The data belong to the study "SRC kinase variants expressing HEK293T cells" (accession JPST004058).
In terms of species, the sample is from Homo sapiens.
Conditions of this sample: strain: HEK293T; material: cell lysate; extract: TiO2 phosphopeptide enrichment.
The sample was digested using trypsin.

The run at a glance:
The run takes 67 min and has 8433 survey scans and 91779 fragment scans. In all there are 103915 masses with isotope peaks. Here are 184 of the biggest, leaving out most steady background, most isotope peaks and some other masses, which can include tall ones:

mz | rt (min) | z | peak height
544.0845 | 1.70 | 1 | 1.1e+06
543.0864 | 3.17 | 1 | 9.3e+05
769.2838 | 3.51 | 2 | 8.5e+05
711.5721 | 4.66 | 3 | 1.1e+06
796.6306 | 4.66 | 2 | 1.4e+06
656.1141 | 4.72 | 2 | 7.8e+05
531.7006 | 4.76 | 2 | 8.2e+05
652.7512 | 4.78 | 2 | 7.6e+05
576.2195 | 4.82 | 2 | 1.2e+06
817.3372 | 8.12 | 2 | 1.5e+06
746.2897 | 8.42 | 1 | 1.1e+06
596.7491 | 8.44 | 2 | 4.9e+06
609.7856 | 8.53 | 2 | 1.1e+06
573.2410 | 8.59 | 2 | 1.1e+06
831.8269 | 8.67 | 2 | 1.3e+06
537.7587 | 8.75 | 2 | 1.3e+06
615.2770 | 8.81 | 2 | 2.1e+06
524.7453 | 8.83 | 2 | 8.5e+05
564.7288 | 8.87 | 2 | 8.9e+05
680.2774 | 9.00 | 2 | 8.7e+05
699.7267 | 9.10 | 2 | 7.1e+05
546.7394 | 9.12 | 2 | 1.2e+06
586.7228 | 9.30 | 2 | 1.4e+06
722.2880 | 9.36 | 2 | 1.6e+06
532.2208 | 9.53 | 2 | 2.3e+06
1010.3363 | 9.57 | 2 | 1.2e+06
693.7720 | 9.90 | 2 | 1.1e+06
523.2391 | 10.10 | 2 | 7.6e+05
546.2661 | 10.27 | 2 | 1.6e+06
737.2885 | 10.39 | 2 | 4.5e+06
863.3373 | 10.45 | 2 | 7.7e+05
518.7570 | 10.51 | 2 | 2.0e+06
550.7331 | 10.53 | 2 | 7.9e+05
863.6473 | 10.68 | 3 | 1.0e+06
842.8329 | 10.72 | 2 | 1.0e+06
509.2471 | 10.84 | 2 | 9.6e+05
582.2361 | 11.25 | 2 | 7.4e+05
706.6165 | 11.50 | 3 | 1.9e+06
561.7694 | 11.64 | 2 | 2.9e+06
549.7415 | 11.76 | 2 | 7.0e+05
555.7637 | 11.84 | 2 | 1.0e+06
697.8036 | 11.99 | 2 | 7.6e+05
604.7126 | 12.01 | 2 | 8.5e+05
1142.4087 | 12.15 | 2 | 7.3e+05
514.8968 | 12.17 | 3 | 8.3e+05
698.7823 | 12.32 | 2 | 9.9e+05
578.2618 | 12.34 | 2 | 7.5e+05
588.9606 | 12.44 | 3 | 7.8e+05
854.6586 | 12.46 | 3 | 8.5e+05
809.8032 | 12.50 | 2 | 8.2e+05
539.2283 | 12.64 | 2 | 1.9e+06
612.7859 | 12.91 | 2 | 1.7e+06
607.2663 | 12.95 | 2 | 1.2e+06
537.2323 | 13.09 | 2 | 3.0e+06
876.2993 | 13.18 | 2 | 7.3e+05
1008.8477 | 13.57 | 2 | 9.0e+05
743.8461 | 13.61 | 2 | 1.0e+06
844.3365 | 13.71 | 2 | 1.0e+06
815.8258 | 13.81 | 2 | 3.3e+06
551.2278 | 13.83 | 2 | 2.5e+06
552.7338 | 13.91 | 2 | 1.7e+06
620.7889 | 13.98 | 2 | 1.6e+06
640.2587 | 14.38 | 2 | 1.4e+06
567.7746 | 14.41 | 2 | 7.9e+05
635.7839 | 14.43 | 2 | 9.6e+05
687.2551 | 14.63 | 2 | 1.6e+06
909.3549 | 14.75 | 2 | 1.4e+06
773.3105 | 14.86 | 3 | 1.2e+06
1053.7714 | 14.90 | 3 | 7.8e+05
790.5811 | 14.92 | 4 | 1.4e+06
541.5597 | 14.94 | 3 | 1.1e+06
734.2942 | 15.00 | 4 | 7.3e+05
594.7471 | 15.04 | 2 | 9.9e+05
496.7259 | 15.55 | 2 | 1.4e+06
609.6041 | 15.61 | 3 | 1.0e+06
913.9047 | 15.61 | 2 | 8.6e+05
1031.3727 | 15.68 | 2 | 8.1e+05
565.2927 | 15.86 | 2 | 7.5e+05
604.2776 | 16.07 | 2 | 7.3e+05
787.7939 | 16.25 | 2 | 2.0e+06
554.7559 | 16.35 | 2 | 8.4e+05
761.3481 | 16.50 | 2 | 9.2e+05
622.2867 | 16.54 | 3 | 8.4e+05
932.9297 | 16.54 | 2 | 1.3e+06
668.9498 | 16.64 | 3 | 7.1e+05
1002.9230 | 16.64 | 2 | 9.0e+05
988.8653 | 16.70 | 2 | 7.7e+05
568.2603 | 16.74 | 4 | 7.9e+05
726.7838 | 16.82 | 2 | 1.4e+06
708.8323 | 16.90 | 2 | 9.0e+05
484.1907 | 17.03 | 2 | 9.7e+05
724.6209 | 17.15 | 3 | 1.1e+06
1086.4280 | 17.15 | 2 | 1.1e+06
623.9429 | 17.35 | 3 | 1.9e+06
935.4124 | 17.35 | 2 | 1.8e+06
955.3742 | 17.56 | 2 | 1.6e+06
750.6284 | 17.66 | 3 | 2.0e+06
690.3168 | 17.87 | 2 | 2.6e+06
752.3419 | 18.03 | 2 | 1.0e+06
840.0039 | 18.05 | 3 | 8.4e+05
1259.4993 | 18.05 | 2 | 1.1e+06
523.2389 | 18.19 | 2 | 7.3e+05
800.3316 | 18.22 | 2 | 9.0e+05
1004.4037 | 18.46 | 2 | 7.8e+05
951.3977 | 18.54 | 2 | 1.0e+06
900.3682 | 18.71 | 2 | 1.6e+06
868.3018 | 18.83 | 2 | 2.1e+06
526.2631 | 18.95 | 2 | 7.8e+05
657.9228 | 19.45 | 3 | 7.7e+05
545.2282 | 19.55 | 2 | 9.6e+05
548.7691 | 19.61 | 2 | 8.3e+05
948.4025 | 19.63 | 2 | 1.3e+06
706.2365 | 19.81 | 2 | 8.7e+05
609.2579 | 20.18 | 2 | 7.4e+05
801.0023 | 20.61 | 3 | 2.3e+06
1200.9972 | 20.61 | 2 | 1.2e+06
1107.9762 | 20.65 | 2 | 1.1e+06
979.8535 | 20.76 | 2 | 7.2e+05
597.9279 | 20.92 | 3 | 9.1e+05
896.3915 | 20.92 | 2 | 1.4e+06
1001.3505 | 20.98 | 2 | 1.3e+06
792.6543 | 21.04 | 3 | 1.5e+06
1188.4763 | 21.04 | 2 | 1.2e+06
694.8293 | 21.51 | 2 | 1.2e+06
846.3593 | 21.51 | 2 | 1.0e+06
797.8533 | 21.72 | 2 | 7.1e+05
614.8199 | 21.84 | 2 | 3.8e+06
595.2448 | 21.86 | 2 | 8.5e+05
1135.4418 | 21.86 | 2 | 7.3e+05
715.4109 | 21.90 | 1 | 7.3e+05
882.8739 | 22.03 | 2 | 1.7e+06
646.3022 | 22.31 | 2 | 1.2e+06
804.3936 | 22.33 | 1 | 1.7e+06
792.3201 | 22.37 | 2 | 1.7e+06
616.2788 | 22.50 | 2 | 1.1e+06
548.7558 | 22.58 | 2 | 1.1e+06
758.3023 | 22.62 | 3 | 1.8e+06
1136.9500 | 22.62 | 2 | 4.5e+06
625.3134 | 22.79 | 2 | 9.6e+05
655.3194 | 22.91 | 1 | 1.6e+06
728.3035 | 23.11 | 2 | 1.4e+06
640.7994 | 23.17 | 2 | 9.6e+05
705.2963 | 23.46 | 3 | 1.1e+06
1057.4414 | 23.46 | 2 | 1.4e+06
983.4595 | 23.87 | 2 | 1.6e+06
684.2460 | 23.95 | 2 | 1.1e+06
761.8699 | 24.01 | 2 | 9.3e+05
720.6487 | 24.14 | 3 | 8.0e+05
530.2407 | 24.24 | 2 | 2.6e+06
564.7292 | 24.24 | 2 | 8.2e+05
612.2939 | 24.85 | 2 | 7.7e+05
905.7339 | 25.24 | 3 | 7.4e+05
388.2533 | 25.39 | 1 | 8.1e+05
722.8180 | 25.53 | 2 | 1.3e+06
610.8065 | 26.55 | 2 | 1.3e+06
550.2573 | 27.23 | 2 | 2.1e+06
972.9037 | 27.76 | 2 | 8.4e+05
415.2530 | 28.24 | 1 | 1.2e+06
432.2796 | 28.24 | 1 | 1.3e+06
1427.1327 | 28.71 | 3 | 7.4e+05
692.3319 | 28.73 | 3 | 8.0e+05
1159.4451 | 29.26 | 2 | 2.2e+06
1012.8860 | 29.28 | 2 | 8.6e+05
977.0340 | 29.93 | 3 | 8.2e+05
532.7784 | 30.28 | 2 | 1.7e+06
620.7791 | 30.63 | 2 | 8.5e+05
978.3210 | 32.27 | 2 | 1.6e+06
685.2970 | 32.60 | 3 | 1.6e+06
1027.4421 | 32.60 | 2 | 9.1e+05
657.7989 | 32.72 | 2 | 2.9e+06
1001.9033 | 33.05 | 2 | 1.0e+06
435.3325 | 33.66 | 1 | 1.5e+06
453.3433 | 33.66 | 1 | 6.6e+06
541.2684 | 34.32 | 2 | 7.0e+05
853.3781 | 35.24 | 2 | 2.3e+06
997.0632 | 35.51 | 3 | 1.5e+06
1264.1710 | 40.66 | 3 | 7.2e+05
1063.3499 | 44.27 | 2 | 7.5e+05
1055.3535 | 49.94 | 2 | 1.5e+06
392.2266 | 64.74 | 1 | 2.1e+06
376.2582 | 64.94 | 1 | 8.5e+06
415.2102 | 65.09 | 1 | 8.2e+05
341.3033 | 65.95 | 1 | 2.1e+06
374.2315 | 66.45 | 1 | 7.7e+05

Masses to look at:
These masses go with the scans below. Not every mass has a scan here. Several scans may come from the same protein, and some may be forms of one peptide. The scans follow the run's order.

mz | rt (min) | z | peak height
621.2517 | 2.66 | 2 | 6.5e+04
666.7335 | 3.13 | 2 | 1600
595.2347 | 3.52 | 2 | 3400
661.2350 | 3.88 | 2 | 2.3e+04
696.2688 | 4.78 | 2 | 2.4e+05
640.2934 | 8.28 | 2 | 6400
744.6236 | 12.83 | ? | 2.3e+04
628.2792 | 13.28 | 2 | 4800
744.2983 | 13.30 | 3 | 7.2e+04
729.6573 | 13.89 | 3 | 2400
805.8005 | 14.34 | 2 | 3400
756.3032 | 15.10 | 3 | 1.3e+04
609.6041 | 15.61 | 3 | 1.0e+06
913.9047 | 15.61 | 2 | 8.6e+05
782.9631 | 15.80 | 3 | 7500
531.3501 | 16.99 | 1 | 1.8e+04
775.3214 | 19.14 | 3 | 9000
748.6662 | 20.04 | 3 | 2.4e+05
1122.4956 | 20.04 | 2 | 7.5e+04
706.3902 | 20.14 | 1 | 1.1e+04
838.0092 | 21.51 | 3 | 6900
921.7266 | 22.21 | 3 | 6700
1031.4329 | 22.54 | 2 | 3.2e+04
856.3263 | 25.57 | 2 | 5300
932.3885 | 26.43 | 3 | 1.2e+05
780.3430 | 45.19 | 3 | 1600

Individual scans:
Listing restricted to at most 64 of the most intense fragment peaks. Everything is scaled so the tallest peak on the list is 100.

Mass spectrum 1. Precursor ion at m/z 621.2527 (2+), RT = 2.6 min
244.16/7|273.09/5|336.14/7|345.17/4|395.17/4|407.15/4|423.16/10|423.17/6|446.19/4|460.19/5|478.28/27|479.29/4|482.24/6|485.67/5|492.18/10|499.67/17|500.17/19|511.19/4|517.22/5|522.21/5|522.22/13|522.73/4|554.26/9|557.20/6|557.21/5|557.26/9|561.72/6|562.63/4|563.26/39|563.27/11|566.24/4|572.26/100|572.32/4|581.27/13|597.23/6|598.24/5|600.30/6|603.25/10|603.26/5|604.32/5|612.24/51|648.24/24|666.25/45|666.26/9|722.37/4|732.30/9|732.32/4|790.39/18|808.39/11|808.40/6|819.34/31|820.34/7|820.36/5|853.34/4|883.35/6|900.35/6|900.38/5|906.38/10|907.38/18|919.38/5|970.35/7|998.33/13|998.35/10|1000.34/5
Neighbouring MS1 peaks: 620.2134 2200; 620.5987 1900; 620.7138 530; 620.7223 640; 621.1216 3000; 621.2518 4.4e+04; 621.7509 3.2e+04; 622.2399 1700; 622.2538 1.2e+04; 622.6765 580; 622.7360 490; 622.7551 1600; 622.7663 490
Assigned peaks:
572.26  parent-H3PO4++
612.24  parent-H2O++
666.25  b7-H3PO4+
819.34  y7+
478.28  y4+
500.17  b9++ isotope
499.67  b9++
998.33  b9+
522.22  y9++
808.39  y8-H3PO4+
906.38  y8+
423.16  b4+
492.18  b5-H2O+
732.30  y6+
244.16  y2+
336.14  b3+
970.35  a9+
597.23  b6+
900.35  b9-H3PO4+
557.21  y10-NH3++
395.17  a4+
Best candidate: [-17.0265]-QSHSSSS[+79.9663]PHPK [fairly confident, 90%]

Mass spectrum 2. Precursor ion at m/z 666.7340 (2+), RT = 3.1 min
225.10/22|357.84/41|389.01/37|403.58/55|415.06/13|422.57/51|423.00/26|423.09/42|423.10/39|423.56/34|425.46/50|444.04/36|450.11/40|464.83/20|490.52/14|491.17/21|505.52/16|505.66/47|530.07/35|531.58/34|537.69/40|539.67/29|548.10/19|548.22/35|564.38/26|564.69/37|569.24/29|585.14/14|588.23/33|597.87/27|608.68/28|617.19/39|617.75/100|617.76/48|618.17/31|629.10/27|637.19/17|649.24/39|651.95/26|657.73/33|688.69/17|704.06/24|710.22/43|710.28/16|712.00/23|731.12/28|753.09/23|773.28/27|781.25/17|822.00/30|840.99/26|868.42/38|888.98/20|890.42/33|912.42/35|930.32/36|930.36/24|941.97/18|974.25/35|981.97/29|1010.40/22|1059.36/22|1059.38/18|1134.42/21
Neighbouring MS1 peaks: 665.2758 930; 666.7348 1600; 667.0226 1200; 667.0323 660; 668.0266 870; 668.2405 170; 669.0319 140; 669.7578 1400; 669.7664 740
Assigned peaks:
617.75  parent-H3PO4++
710.22  b7+
974.25  b9+
657.73  parent-H2O++
225.10  b2+
1010.40  y10-H3PO4+
710.28  y6+
Best candidate: SHS[+79.9663]GSSSPS[+79.9663]PSR [tentative, 40%]; else SHSGS[+79.9663]SSPS[+79.9663]PSR [doubtful, 10%]; else SHS[+79.9663]GSSSPSPS[+79.9663]R [doubtful, 10%]; else S[+79.9663]HSGSSSPS[+79.9663]PSR [doubtful, 5%]; else other [doubtful, 35%]

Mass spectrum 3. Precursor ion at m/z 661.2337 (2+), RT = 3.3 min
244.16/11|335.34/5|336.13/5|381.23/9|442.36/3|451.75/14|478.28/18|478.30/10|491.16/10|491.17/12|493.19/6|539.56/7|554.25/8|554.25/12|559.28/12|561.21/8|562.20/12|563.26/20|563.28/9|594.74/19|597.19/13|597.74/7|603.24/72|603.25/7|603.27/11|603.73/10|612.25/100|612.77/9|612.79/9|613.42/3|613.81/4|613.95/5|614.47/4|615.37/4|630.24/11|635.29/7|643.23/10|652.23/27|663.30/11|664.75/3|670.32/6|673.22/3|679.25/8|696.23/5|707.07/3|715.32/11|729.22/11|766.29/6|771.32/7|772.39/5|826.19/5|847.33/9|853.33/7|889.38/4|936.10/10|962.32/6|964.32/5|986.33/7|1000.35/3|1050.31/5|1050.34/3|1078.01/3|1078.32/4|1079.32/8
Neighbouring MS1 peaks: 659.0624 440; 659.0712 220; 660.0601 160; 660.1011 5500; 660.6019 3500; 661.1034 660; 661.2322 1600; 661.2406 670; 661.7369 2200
Assigned peaks:
612.25  parent-H3PO4++
652.23  parent-H2O++
478.28  y4+
562.20  y9++
244.16  y2+
381.23  y3+
986.33  y8+
1050.31  a9+
826.19  b7-H2O+
336.13  b3+
1078.32  b9+
Best candidate: [-17.0265]-QSHS[+79.9663]SSS[+79.9663]PHPK [tentative, 45%]; else [-17.0265]-QSHS[+79.9663]S[+79.9663]SSPHPK [doubtful, 15%]; else [-17.0265]-QSHSS[+79.9663]SS[+79.9663]PHPK [doubtful, 15%]; else [-17.0265]-QSHSSS[+79.9663]S[+79.9663]PHPK [doubtful, 10%]; else other [doubtful, 15%]

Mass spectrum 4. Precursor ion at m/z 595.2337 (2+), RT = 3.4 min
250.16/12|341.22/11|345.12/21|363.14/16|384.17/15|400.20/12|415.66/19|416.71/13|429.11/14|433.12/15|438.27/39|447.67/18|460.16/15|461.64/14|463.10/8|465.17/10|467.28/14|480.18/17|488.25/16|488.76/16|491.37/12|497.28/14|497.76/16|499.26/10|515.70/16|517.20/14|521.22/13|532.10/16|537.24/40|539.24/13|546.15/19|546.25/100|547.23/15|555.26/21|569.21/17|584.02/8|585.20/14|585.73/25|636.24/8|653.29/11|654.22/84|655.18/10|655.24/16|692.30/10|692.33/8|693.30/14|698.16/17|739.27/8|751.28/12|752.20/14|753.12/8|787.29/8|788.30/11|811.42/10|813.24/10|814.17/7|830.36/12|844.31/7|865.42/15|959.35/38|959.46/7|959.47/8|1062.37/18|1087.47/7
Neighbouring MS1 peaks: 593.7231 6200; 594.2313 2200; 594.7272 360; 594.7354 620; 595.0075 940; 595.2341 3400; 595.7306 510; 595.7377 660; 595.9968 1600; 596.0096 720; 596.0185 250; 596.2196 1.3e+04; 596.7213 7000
Assigned peaks:
546.25  parent-H3PO4++
654.22  b6-H3PO4+
438.27  y4+
585.20  b5+
752.20  b6+
751.28  b7-H3PO4+
400.20  b4-H3PO4+
341.22  y3+
692.30  y6+
Best candidate: SRSS[+79.9663]SS[+79.9663]PPPK [doubtful, 35%]; else SRS[+79.9663]SSS[+79.9663]PPPK [doubtful, 25%]; else S[+79.9663]RSSSS[+79.9663]PPPK [doubtful, 20%]; else other [doubtful, 20%]

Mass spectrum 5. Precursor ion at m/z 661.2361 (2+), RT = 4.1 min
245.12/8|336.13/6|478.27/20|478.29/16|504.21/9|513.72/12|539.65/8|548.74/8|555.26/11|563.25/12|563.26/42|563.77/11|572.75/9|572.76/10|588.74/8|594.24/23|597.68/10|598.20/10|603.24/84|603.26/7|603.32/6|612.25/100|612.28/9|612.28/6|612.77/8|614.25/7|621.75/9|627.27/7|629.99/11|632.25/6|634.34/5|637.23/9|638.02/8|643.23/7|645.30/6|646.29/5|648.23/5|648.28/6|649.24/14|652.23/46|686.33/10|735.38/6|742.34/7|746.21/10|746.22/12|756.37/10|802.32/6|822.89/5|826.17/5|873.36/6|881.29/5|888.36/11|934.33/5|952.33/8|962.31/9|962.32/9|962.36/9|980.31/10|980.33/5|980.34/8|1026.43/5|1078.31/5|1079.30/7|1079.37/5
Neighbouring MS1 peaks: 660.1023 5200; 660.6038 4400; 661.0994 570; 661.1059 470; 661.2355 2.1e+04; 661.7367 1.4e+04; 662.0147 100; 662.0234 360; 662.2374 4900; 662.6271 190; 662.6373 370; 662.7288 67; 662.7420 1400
Assigned peaks:
612.25  parent-H3PO4++
652.23  parent-H2O++
478.27  y4+
746.22  b7-H3PO4+
888.36  y8-H3PO4+
539.65  b9++
627.27  y5-H2O+
802.32  y7-NH3+
336.13  b3+
980.33  b9-H3PO4+
826.17  b7-H2O+
634.34  y6-H3PO4+
1078.31  b9+
Best candidate: [-17.0265]-QSHS[+79.9663]SSS[+79.9663]PHPK [tentative, 45%]; else [-17.0265]-QSHSS[+79.9663]SS[+79.9663]PHPK [doubtful, 20%]; else [-17.0265]-QSHS[+79.9663]S[+79.9663]SSPHPK [doubtful, 10%]; else other [doubtful, 25%]

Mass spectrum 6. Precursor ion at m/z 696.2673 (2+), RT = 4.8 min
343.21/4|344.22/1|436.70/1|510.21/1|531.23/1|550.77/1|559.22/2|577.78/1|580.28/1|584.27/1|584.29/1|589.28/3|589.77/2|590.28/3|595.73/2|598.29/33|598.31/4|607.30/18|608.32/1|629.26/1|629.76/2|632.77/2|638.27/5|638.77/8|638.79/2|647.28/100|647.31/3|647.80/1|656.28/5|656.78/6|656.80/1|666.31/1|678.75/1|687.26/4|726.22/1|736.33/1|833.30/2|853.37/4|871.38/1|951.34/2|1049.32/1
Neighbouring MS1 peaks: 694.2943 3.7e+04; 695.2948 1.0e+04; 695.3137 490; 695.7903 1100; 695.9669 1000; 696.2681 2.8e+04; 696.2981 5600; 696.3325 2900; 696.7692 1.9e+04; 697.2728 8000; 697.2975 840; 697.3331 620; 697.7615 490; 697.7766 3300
Assigned peaks:
647.28  parent-H3PO4++
343.21  y3+
687.26  parent-H2O++
951.34  b9-H3PO4+
833.30  y6+
595.73  y9++
559.22  b6+
510.21  y4+
1049.32  b9+
726.22  b7+
531.23  a6+
436.70  y7-H3PO4++
666.31  y5+
Best candidate: GGSGYHS[+79.9663]RS[+79.9663]PAR [fairly confident, 95%]

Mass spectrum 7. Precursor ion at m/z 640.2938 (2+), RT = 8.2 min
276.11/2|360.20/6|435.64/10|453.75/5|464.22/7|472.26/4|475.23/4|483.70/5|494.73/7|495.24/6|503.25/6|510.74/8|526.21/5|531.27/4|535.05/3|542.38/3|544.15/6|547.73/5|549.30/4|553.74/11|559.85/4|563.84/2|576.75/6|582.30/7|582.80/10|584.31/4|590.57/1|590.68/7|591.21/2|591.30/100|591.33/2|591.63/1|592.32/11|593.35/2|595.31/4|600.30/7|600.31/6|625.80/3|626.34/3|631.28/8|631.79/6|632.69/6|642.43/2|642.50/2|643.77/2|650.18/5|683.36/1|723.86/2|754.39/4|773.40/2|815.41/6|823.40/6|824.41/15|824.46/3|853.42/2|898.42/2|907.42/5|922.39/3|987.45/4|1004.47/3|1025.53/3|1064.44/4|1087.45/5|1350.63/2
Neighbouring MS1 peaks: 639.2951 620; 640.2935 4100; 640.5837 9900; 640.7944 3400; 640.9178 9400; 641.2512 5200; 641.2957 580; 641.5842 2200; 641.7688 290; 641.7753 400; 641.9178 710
Assigned peaks:
591.30  parent-H3PO4++
631.28  parent-H2O++
823.40  b8-H3PO4+
631.79  parent-NH3++
453.75  y8-H3PO4++
907.42  y7+
526.21  y4+
1087.45  b10-H2O+
754.39  b7+
987.45  y8-NH3+
1004.47  y8+
276.11  b3+
Best candidate: SSTPPRQS[+79.9663]PSR [leaning, 80%]; else SSTPPRQSPS[+79.9663]R [doubtful, 10%]

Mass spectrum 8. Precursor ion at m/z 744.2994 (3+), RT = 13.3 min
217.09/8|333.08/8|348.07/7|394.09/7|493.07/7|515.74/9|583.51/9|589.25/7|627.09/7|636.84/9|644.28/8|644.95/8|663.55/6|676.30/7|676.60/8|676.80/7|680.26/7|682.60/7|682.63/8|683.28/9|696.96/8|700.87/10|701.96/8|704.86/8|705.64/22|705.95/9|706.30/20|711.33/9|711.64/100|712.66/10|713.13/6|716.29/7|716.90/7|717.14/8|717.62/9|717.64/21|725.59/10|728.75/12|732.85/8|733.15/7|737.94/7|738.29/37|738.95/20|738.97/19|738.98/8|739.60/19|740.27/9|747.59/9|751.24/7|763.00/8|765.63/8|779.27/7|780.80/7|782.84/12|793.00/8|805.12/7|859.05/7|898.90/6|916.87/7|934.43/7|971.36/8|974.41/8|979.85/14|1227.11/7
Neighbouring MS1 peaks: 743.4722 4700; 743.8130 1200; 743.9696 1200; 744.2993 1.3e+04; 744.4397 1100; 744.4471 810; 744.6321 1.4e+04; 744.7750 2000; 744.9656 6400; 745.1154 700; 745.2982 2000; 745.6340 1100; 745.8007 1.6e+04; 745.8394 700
Assigned peaks:
711.64  parent-H3PO4+++
738.29  parent-H2O+++
728.75  b12++
971.36  y16-NH3++
732.85  y13-H3PO4++
974.41  y17-H3PO4++
779.27  b13++
Best candidate: GQSQTS[+79.9663]PDHRS[+79.9663]DTSSPEVR [doubtful, 25%]; else GQSQTS[+79.9663]PDHRSDTSS[+79.9663]PEVR [doubtful, 5%]; else GQS[+79.9663]QTSPDHRS[+79.9663]DTSSPEVR [doubtful, 5%]; else other [leaning, 65%]

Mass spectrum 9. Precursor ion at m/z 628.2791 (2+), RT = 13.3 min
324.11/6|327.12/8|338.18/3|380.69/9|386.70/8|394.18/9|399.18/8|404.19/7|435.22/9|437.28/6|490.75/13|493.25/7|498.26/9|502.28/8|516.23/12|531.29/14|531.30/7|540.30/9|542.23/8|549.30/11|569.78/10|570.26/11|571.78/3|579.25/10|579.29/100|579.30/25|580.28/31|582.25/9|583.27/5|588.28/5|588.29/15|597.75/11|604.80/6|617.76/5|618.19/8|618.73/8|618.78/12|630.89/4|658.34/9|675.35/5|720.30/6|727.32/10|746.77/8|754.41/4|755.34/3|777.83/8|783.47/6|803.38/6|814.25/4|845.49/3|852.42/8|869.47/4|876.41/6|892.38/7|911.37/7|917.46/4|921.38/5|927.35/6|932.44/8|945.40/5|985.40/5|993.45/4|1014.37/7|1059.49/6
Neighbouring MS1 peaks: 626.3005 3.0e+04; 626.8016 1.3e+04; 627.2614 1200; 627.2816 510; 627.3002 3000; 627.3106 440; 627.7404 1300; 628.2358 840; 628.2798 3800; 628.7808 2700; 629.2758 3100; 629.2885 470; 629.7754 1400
Assigned peaks:
579.29  parent-H3PO4++
932.44  y9+
404.19  y3+
324.11  b2+
588.28  y5+
Best candidate: RS[+79.9663]LSGSSPC[+57.0215]PK [tentative, 45%]; else RSLSGS[+79.9663]SPC[+57.0215]PK [doubtful, 25%]; else RSLS[+79.9663]GSSPC[+57.0215]PK [doubtful, 15%]; else RSLSGSS[+79.9663]PC[+57.0215]PK [doubtful, 5%]

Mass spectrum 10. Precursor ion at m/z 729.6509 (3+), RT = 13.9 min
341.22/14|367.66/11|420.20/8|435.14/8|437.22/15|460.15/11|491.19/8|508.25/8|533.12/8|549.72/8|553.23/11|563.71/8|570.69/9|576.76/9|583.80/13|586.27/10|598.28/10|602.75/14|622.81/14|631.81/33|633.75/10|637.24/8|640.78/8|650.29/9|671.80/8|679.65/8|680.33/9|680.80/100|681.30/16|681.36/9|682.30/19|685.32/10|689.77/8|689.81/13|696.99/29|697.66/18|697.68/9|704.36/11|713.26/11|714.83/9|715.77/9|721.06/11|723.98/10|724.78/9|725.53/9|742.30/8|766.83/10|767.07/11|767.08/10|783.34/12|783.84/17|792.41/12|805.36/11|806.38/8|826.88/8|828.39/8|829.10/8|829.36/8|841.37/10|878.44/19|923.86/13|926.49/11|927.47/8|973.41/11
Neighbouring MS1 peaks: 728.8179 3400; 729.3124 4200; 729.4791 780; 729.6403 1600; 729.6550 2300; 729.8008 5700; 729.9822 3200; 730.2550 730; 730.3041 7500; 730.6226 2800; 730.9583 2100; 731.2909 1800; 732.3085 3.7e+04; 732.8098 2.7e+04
Assigned peaks:
696.99  parent-H3PO4+++
878.44  y8+
437.22  b5-H3PO4+
341.22  y3+
923.86  b18++
704.36  y6+
598.28  y11++
723.98  parent-NH3+++
685.32  y13++
826.88  y16++
742.30  b15++
689.77  b14-H2O++
Best candidate: GRGPS[+79.9663]PEGSSSTESSPEHPPK [fairly confident, 90%]

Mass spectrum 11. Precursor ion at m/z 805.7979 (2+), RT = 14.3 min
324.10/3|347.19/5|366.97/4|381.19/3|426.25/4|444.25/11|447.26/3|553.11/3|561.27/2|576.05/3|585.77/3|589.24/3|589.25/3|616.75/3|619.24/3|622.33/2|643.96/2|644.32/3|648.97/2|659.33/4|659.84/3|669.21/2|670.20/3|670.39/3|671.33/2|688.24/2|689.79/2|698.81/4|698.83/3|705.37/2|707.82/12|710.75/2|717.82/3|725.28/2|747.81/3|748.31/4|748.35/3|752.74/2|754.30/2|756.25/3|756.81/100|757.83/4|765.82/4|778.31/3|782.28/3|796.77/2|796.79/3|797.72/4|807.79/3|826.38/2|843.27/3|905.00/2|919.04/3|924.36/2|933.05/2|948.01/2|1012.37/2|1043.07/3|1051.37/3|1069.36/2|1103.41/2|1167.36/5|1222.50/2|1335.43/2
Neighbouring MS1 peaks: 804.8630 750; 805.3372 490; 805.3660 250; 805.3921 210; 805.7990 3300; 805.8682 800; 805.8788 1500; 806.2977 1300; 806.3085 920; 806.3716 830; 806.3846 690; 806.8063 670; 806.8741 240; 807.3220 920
Assigned peaks:
756.81  parent-H3PO4++
444.25  y4+
1167.36  b9+
347.19  y3+
843.27  b7-H3PO4+
796.79  parent-H2O++
324.10  b2+
619.24  b11-H3PO4++
670.20  b5-NH3+
589.25  b5-H3PO4+
669.21  b5-H2O+
924.36  y8+
1069.36  b9-H3PO4+
1335.43  b11+
826.38  y8-H3PO4+
Best candidate: RS[+79.9663]PS[+79.9663]VSS[+79.9663]PEPAEK [tentative, 50%]; else RS[+79.9663]PS[+79.9663]VS[+79.9663]SPEPAEK [tentative, 45%]

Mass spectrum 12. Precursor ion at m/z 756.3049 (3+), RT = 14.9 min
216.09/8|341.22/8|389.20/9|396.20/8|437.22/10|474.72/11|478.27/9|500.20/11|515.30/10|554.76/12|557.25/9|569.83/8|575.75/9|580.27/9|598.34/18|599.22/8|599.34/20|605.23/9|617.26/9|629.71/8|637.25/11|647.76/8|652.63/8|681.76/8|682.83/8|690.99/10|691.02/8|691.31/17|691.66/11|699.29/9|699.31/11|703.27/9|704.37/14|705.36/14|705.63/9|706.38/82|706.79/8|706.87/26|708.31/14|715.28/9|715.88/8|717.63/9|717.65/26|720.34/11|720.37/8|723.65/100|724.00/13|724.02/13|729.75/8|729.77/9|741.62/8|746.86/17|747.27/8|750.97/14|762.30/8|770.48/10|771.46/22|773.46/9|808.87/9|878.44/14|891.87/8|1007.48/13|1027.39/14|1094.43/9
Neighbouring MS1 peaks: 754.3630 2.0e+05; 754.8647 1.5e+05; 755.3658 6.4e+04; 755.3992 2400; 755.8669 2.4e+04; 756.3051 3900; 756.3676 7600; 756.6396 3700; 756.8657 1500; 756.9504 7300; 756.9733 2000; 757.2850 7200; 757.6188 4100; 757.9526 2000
Assigned peaks:
723.65  parent-H3PO4+++
878.44  y8+
704.37  y6+
1027.39  y19++
1007.48  y9+
554.76  y10++
720.34  b8-H3PO4+
437.22  b5-H3PO4+
478.27  y4+
341.22  y3+
396.20  y7++
729.75  b14-H2O++
Best candidate: GRGPS[+79.9663]PEGS[+79.9663]SSTESSPEHPPK [doubtful, 35%]; else GRGPS[+79.9663]PEGSSS[+79.9663]TESSPEHPPK [doubtful, 30%]; else GRGPS[+79.9663]PEGSS[+79.9663]STESSPEHPPK [doubtful, 25%]

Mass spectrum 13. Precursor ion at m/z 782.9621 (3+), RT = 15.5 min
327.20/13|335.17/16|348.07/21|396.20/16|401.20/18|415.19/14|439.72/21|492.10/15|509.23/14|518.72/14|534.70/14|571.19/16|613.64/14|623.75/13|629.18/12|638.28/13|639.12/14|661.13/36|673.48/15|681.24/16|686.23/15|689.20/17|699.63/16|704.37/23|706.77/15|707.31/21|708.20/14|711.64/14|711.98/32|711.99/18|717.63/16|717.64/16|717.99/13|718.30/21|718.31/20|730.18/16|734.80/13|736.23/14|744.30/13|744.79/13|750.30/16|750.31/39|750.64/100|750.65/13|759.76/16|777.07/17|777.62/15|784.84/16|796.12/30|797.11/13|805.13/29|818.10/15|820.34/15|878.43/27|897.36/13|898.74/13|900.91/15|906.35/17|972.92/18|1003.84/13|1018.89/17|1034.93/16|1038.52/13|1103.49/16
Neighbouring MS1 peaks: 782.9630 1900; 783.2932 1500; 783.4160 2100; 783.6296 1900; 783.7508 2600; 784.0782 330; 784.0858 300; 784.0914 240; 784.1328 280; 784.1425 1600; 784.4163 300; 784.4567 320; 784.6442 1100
Assigned peaks:
878.43  y8+
704.37  y6+
439.72  y8++
571.19  b11-H3PO4++
396.20  y7++
750.30  parent-H3PO4+++
686.23  b13-H3PO4++
744.79  y14-H3PO4++
638.28  y11++
1003.84  b18++
Best candidate: GRGPS[+79.9663]PEGSS[+79.9663]S[+79.9663]TESSPEHPPK [doubtful, 15%]; else GRGPS[+79.9663]PEGS[+79.9663]SS[+79.9663]TESSPEHPPK [doubtful, 10%]; else GRGPS[+79.9663]PEGS[+79.9663]S[+79.9663]STESSPEHPPK [doubtful, 10%]; else other [leaning, 65%]

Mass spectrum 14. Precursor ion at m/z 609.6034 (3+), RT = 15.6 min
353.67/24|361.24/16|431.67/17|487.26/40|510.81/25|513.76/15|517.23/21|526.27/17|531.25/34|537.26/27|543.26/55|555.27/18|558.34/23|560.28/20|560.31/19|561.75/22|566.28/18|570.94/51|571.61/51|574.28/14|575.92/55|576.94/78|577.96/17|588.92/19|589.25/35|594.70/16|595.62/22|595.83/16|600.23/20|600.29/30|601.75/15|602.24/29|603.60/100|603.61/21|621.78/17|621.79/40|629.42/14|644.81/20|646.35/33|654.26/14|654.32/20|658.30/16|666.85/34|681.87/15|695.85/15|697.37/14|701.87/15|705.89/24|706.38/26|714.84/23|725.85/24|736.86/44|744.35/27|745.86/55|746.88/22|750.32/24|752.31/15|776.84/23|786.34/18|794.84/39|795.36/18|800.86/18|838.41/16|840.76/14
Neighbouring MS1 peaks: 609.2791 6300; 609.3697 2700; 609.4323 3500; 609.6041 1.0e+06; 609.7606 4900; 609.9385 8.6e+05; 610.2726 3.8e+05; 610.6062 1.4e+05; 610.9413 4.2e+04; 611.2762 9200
Assigned peaks:
603.60  parent-H2O+++
576.94  parent-H3PO4+++
575.92  y16+++
745.86  y15-H3PO4++
621.79  b12-H3PO4++
487.26  y5+
794.84  y15++
517.23  y10-H3PO4++
644.81  y13-H3PO4++
786.34  y15-NH3++
601.75  y11++
654.26  y6+
Best candidate: THTTALAGRS[+79.9663]PS[+79.9663]PASGR [fairly confident, 85%]; else other [doubtful, 15%]

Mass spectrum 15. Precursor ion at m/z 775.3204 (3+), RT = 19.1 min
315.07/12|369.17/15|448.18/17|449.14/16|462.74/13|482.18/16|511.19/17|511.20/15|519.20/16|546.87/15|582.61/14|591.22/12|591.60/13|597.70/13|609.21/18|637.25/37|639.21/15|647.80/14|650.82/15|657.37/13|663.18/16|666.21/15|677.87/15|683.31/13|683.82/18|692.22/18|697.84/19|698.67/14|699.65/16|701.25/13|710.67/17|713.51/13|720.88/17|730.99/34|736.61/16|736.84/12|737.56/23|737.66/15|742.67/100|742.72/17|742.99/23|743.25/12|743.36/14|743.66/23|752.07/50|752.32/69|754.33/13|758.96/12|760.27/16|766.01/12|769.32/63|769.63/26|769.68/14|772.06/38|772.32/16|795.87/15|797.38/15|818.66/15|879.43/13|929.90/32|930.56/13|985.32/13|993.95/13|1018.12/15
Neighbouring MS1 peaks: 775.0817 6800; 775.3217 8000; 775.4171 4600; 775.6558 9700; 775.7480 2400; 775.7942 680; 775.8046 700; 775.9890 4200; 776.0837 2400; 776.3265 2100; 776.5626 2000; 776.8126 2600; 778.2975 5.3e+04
Assigned peaks:
742.67  parent-H3PO4+++
769.32  parent-H2O+++
929.90  y15++
769.63  parent-NH3+++
449.14  b4-NH3+
795.87  y13++
647.80  y10++
683.31  y11++
657.37  y5+
Best candidate: QGS[+79.9663]ITS[+79.9663]PQANEQS[+79.9663]VTPQRR [doubtful, 20%]; else QGS[+79.9663]ITS[+79.9663]PQANEQSVT[+79.9663]PQRR [doubtful, 15%]; else other [leaning, 65%]

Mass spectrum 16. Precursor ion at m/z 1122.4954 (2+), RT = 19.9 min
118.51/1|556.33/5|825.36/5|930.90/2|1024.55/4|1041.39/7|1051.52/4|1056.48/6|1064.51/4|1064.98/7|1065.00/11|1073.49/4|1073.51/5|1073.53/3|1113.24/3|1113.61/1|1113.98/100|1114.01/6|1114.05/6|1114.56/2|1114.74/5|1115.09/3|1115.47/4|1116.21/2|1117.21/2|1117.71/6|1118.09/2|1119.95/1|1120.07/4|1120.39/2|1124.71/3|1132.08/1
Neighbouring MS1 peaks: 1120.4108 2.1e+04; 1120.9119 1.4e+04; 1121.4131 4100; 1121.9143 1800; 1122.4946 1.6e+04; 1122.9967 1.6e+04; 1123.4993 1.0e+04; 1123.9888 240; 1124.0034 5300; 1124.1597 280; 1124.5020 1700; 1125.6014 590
Assigned peaks:
1113.98  parent-NH3++
556.33  y4+
1073.51  parent-H3PO4++
1051.52  y8+
Best candidate: QGSITS[+79.9663]PQANEQSVT[+79.9663]PQRR [doubtful, 15%]; else QGS[+79.9663]ITSPQANEQSVT[+79.9663]PQRR [doubtful, 15%]; else QGSITS[+79.9663]PQANEQS[+79.9663]VTPQRR [doubtful, 5%]; else QGS[+79.9663]ITSPQANEQS[+79.9663]VTPQRR [doubtful, 5%]; else other [tentative, 60%]

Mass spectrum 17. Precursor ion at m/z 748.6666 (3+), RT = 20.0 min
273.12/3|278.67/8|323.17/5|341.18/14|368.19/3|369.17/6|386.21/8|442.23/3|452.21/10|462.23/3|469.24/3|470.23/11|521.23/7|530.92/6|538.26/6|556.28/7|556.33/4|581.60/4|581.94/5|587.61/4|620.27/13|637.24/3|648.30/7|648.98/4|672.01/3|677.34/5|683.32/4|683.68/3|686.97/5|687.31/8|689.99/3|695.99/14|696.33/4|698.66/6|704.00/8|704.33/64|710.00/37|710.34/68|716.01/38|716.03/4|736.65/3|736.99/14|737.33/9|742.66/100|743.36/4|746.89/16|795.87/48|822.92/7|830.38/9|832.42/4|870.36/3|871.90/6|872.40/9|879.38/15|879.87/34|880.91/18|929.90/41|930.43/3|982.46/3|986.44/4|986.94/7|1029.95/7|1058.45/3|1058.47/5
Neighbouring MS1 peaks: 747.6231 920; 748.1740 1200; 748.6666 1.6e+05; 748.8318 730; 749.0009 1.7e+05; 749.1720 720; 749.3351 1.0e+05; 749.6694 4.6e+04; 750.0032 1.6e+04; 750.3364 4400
Assigned peaks:
742.66  parent-H2O+++
795.87  y13++
929.90  y15++
716.01  parent-H3PO4+++
880.91  y15-H3PO4++
746.89  y13-H3PO4++
879.38  b8+
470.23  b5-NH3+
737.33  y5+
830.38  y14-H3PO4++
278.67  y4++
687.31  y17+++ isotope
386.21  b4+
556.28  b6-H3PO4+
986.94  y16++ isotope
1029.95  y17++
369.17  y5++
1058.47  y18++
686.97  y17+++
556.33  y4+
986.44  y16++
683.32  y11++
273.12  b3+
368.19  b4-H2O+
469.24  b5-H2O+
462.23  y7++
870.36  y14-H2O++
Best candidate: QGSITS[+79.9663]PQANEQSVT[+79.9663]PQRR [tentative, 50%]; else QGSITS[+79.9663]PQANEQS[+79.9663]VTPQRR [tentative, 50%]

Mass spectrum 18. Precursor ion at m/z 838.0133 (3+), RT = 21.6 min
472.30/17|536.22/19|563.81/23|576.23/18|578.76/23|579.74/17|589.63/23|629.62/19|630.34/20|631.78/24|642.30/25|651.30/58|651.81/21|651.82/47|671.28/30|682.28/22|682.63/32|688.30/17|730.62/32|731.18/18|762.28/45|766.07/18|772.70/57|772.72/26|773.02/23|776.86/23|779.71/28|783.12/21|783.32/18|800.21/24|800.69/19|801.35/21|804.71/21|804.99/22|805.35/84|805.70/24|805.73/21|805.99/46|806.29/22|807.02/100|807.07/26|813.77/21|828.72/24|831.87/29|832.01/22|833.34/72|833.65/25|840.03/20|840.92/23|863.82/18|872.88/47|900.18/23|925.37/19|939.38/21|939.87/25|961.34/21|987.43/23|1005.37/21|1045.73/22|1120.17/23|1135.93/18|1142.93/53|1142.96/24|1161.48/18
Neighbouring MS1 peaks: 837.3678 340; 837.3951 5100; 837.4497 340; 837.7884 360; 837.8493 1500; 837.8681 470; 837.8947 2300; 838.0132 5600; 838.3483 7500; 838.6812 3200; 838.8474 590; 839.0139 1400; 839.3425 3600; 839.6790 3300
Assigned peaks: -
Best candidate: not identified

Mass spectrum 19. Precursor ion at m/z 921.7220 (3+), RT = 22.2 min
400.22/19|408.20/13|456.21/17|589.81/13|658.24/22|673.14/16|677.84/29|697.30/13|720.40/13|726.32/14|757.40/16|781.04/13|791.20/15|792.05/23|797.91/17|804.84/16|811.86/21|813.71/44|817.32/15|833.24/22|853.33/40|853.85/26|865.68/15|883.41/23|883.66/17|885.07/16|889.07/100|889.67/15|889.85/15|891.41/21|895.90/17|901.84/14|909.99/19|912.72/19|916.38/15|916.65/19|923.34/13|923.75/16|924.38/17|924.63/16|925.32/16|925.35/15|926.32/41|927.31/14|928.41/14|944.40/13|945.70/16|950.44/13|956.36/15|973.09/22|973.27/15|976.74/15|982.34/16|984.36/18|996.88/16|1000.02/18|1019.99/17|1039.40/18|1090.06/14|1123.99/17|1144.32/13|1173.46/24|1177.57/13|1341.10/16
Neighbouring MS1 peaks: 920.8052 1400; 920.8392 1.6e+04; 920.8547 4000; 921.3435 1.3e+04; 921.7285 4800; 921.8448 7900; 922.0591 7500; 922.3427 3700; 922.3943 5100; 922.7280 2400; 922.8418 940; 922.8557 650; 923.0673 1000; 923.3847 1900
Assigned peaks: -
Best candidate: unidentified

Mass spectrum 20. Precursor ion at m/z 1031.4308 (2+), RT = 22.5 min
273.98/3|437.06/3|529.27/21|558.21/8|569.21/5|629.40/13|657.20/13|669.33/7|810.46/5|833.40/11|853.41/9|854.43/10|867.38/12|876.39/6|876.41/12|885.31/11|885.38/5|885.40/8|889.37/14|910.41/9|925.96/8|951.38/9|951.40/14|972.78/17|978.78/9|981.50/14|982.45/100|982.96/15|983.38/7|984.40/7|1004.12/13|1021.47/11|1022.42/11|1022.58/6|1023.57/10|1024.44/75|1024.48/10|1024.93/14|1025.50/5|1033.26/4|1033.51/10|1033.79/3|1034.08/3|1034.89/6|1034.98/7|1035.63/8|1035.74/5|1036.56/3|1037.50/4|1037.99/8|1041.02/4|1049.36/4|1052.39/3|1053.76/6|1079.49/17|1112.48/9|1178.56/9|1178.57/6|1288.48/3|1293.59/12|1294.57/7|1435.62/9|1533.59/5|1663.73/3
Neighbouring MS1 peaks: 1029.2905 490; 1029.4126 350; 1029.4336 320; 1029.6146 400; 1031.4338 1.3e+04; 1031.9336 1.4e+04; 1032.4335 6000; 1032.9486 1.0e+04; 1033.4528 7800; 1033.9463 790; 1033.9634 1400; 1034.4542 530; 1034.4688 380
Assigned peaks:
982.45  parent-H3PO4++
529.27  y4+
1079.49  y9+
981.50  y9-H3PO4+
951.40  y8+
1293.59  y11+
1022.42  parent-H2O++
853.41  y8-H3PO4+
910.41  y16-H3PO4++
1178.56  y10+
1435.62  b14-H3PO4+
558.21  b6-H3PO4+
885.40  b9-H3PO4+
669.33  y6-H3PO4+
983.38  b9+
1533.59  b14+
Best candidate: SGSS[+79.9663]QELDVKPSAS[+79.9663]PQER [doubtful, 30%]; else S[+79.9663]GSSQELDVKPSAS[+79.9663]PQER [doubtful, 30%]; else SGS[+79.9663]SQELDVKPSAS[+79.9663]PQER [doubtful, 25%]; else other [doubtful, 15%]

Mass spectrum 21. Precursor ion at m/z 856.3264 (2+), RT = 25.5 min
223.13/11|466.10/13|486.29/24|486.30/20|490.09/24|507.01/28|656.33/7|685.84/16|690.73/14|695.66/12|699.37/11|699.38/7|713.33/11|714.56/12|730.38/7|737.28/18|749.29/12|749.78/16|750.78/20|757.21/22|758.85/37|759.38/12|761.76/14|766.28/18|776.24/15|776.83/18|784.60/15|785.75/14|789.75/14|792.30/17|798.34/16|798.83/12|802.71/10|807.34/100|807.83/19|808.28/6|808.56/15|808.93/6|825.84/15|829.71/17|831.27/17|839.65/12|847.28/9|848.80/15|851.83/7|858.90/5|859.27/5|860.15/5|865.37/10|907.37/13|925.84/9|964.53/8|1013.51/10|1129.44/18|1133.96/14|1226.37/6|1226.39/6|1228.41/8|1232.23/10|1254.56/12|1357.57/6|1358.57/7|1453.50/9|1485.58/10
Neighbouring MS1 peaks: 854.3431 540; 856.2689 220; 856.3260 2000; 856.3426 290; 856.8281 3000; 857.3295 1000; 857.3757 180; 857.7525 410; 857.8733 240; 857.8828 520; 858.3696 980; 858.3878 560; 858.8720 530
Assigned peaks:
807.34  parent-H3PO4++
486.29  y4+
749.29  b6-H3PO4+
865.37  y7+
847.28  b6+
1226.37  b9+
Best candidate: RSC[+57.0215]FES[+79.9663]S[+79.9663]PDPELK [tentative, 40%]; else RS[+79.9663]C[+57.0215]FESS[+79.9663]PDPELK [doubtful, 20%]; else other [tentative, 40%]

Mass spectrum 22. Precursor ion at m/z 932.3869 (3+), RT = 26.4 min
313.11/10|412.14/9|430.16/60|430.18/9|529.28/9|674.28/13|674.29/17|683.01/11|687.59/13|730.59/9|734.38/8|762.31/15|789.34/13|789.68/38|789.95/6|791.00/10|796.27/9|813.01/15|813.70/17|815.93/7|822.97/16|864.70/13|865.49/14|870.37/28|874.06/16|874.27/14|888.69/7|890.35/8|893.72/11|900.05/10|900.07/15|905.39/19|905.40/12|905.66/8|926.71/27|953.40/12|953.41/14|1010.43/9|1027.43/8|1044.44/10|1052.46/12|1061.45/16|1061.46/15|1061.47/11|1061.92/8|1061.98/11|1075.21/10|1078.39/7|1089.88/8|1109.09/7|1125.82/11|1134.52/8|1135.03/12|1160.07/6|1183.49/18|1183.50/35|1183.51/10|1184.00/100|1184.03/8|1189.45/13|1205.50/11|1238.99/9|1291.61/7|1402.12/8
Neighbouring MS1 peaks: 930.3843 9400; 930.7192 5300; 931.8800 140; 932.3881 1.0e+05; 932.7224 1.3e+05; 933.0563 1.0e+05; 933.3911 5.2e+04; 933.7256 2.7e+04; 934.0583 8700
Assigned peaks:
430.16  b5+
1183.50  y21++
870.37  y24+++
926.71  parent-NH3+++
1061.45  y19++
674.28  b7+
1135.03  y21-H3PO4++ isotope
953.40  y17++
1044.44  b11+
1238.99  b23++
890.35  b9+
1134.52  y21-H3PO4++
Best candidate: GEGDAPFSEPGTTSTQRPS[+79.9663]S[+79.9663]PETATK [doubtful, 20%]; else GEGDAPFSEPGTTS[+79.9663]TQRPSS[+79.9663]PETATK [doubtful, 10%]; else GEGDAPFSEPGTTSTQRPSS[+79.9663]PET[+79.9663]ATK [doubtful, 5%]; else other [leaning, 65%]

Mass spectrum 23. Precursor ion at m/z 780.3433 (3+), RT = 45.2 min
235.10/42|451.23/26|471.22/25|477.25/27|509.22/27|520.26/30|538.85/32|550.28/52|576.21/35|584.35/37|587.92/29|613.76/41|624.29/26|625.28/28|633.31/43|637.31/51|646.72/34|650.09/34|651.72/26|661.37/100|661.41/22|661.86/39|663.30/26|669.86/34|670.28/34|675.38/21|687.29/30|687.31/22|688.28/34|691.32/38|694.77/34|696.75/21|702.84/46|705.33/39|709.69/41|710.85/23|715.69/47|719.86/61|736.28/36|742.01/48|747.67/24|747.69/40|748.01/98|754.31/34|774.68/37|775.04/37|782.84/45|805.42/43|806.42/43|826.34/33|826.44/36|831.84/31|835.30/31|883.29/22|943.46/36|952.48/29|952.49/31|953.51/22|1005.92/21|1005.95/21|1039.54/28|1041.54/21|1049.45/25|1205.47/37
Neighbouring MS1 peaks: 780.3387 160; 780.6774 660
Assigned peaks:
661.37  y5+
719.86  y12++
806.42  y7+ isotope
805.42  y7+
747.69  parent-H3PO4+++
774.68  parent-NH3+++
952.49  y8+
520.26  y9++
1039.54  y9+
451.23  y3+
710.85  y12-H2O++
883.29  b7-H2O+
Best candidate: ELS[+79.9663]NS[+79.9663]PLRENSFGSPLEFR [fairly confident, 85%]; else other [doubtful, 15%]

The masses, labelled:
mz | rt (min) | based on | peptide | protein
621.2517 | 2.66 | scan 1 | [-17.0265]-QSHSSSS[+79.9663]PHPK | SRRM2
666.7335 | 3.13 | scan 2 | SHS[+79.9663]GSSSPS[+79.9663]PSR (only a guess) | SRRM2, if the peptide is right
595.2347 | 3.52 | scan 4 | SRSS[+79.9663]SS[+79.9663]PPPK (site uncertain) | SRRM2
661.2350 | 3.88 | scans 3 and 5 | [-17.0265]-QSHS[+79.9663]SSS[+79.9663]PHPK (only a guess) | SRRM2, if the peptide is right
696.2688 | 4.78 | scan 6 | GGSGYHS[+79.9663]RS[+79.9663]PAR | SRRM2
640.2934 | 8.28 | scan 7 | SSTPPRQS[+79.9663]PSR (site uncertain) | SRRM2
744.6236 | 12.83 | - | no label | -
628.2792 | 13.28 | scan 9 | RS[+79.9663]LSGSSPC[+57.0215]PK (site uncertain) | SRRM2
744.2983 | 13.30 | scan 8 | GQSQTS[+79.9663]PDHRS[+79.9663]DTSSPEVR (only a guess) | SRRM2, if the peptide is right
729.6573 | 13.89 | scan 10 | GRGPS[+79.9663]PEGSSSTESSPEHPPK | SRRM2
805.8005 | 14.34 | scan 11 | RS[+79.9663]PS[+79.9663]VSS[+79.9663]PEPAEK (site uncertain) | SRRM2
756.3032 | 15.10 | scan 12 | GRGPS[+79.9663]PEGS[+79.9663]SSTESSPEHPPK (site uncertain) | SRRM2
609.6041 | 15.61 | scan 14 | THTTALAGRS[+79.9663]PS[+79.9663]PASGR | SRRM2
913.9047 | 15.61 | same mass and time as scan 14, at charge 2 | THTTALAGRS[+79.9663]PS[+79.9663]PASGR | SRRM2
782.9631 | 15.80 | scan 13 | GRGPS[+79.9663]PEGSS[+79.9663]S[+79.9663]TESSPEHPPK (only a guess) | SRRM2, if the peptide is right
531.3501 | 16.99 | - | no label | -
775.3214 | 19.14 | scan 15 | QGS[+79.9663]ITS[+79.9663]PQANEQS[+79.9663]VTPQRR (only a guess) | SRRM2, if the peptide is right
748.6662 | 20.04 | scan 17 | QGSITS[+79.9663]PQANEQSVT[+79.9663]PQRR (site uncertain) | SRRM2
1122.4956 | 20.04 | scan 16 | QGSITS[+79.9663]PQANEQSVT[+79.9663]PQRR (only a guess) | SRRM2, if the peptide is right
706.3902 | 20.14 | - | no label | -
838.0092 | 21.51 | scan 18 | no label | -
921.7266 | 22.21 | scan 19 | no label | -
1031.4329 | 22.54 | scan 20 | SGSS[+79.9663]QELDVKPSAS[+79.9663]PQER (site uncertain) | SRRM2
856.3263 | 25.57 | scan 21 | RSC[+57.0215]FES[+79.9663]S[+79.9663]PDPELK (only a guess) | SRRM2, if the peptide is right
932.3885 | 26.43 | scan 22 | GEGDAPFSEPGTTSTQRPS[+79.9663]S[+79.9663]PETATK (only a guess) | SRRM2, if the peptide is right
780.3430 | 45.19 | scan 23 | ELS[+79.9663]NS[+79.9663]PLRENSFGSPLEFR | SRRM2

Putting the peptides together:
- Scans 1, 3, 4, 6, 7, 9, 10, 11, 12, 14, 17, 20 and 23: 11 peptides of Serine/arginine repetitive matrix protein 2 (SRRM2, Q9UQ35). These scans cover residues 286-302, 777-787, 815-824, 833-843, 852-870, 901-911, 1316-1334, 1539-1556, 1644-1664, 1726-1738 and 1816-1827 of its 2752 residues. Scans 2, 5, 8, 13, 15, 16, 21 and 22 may belong here too.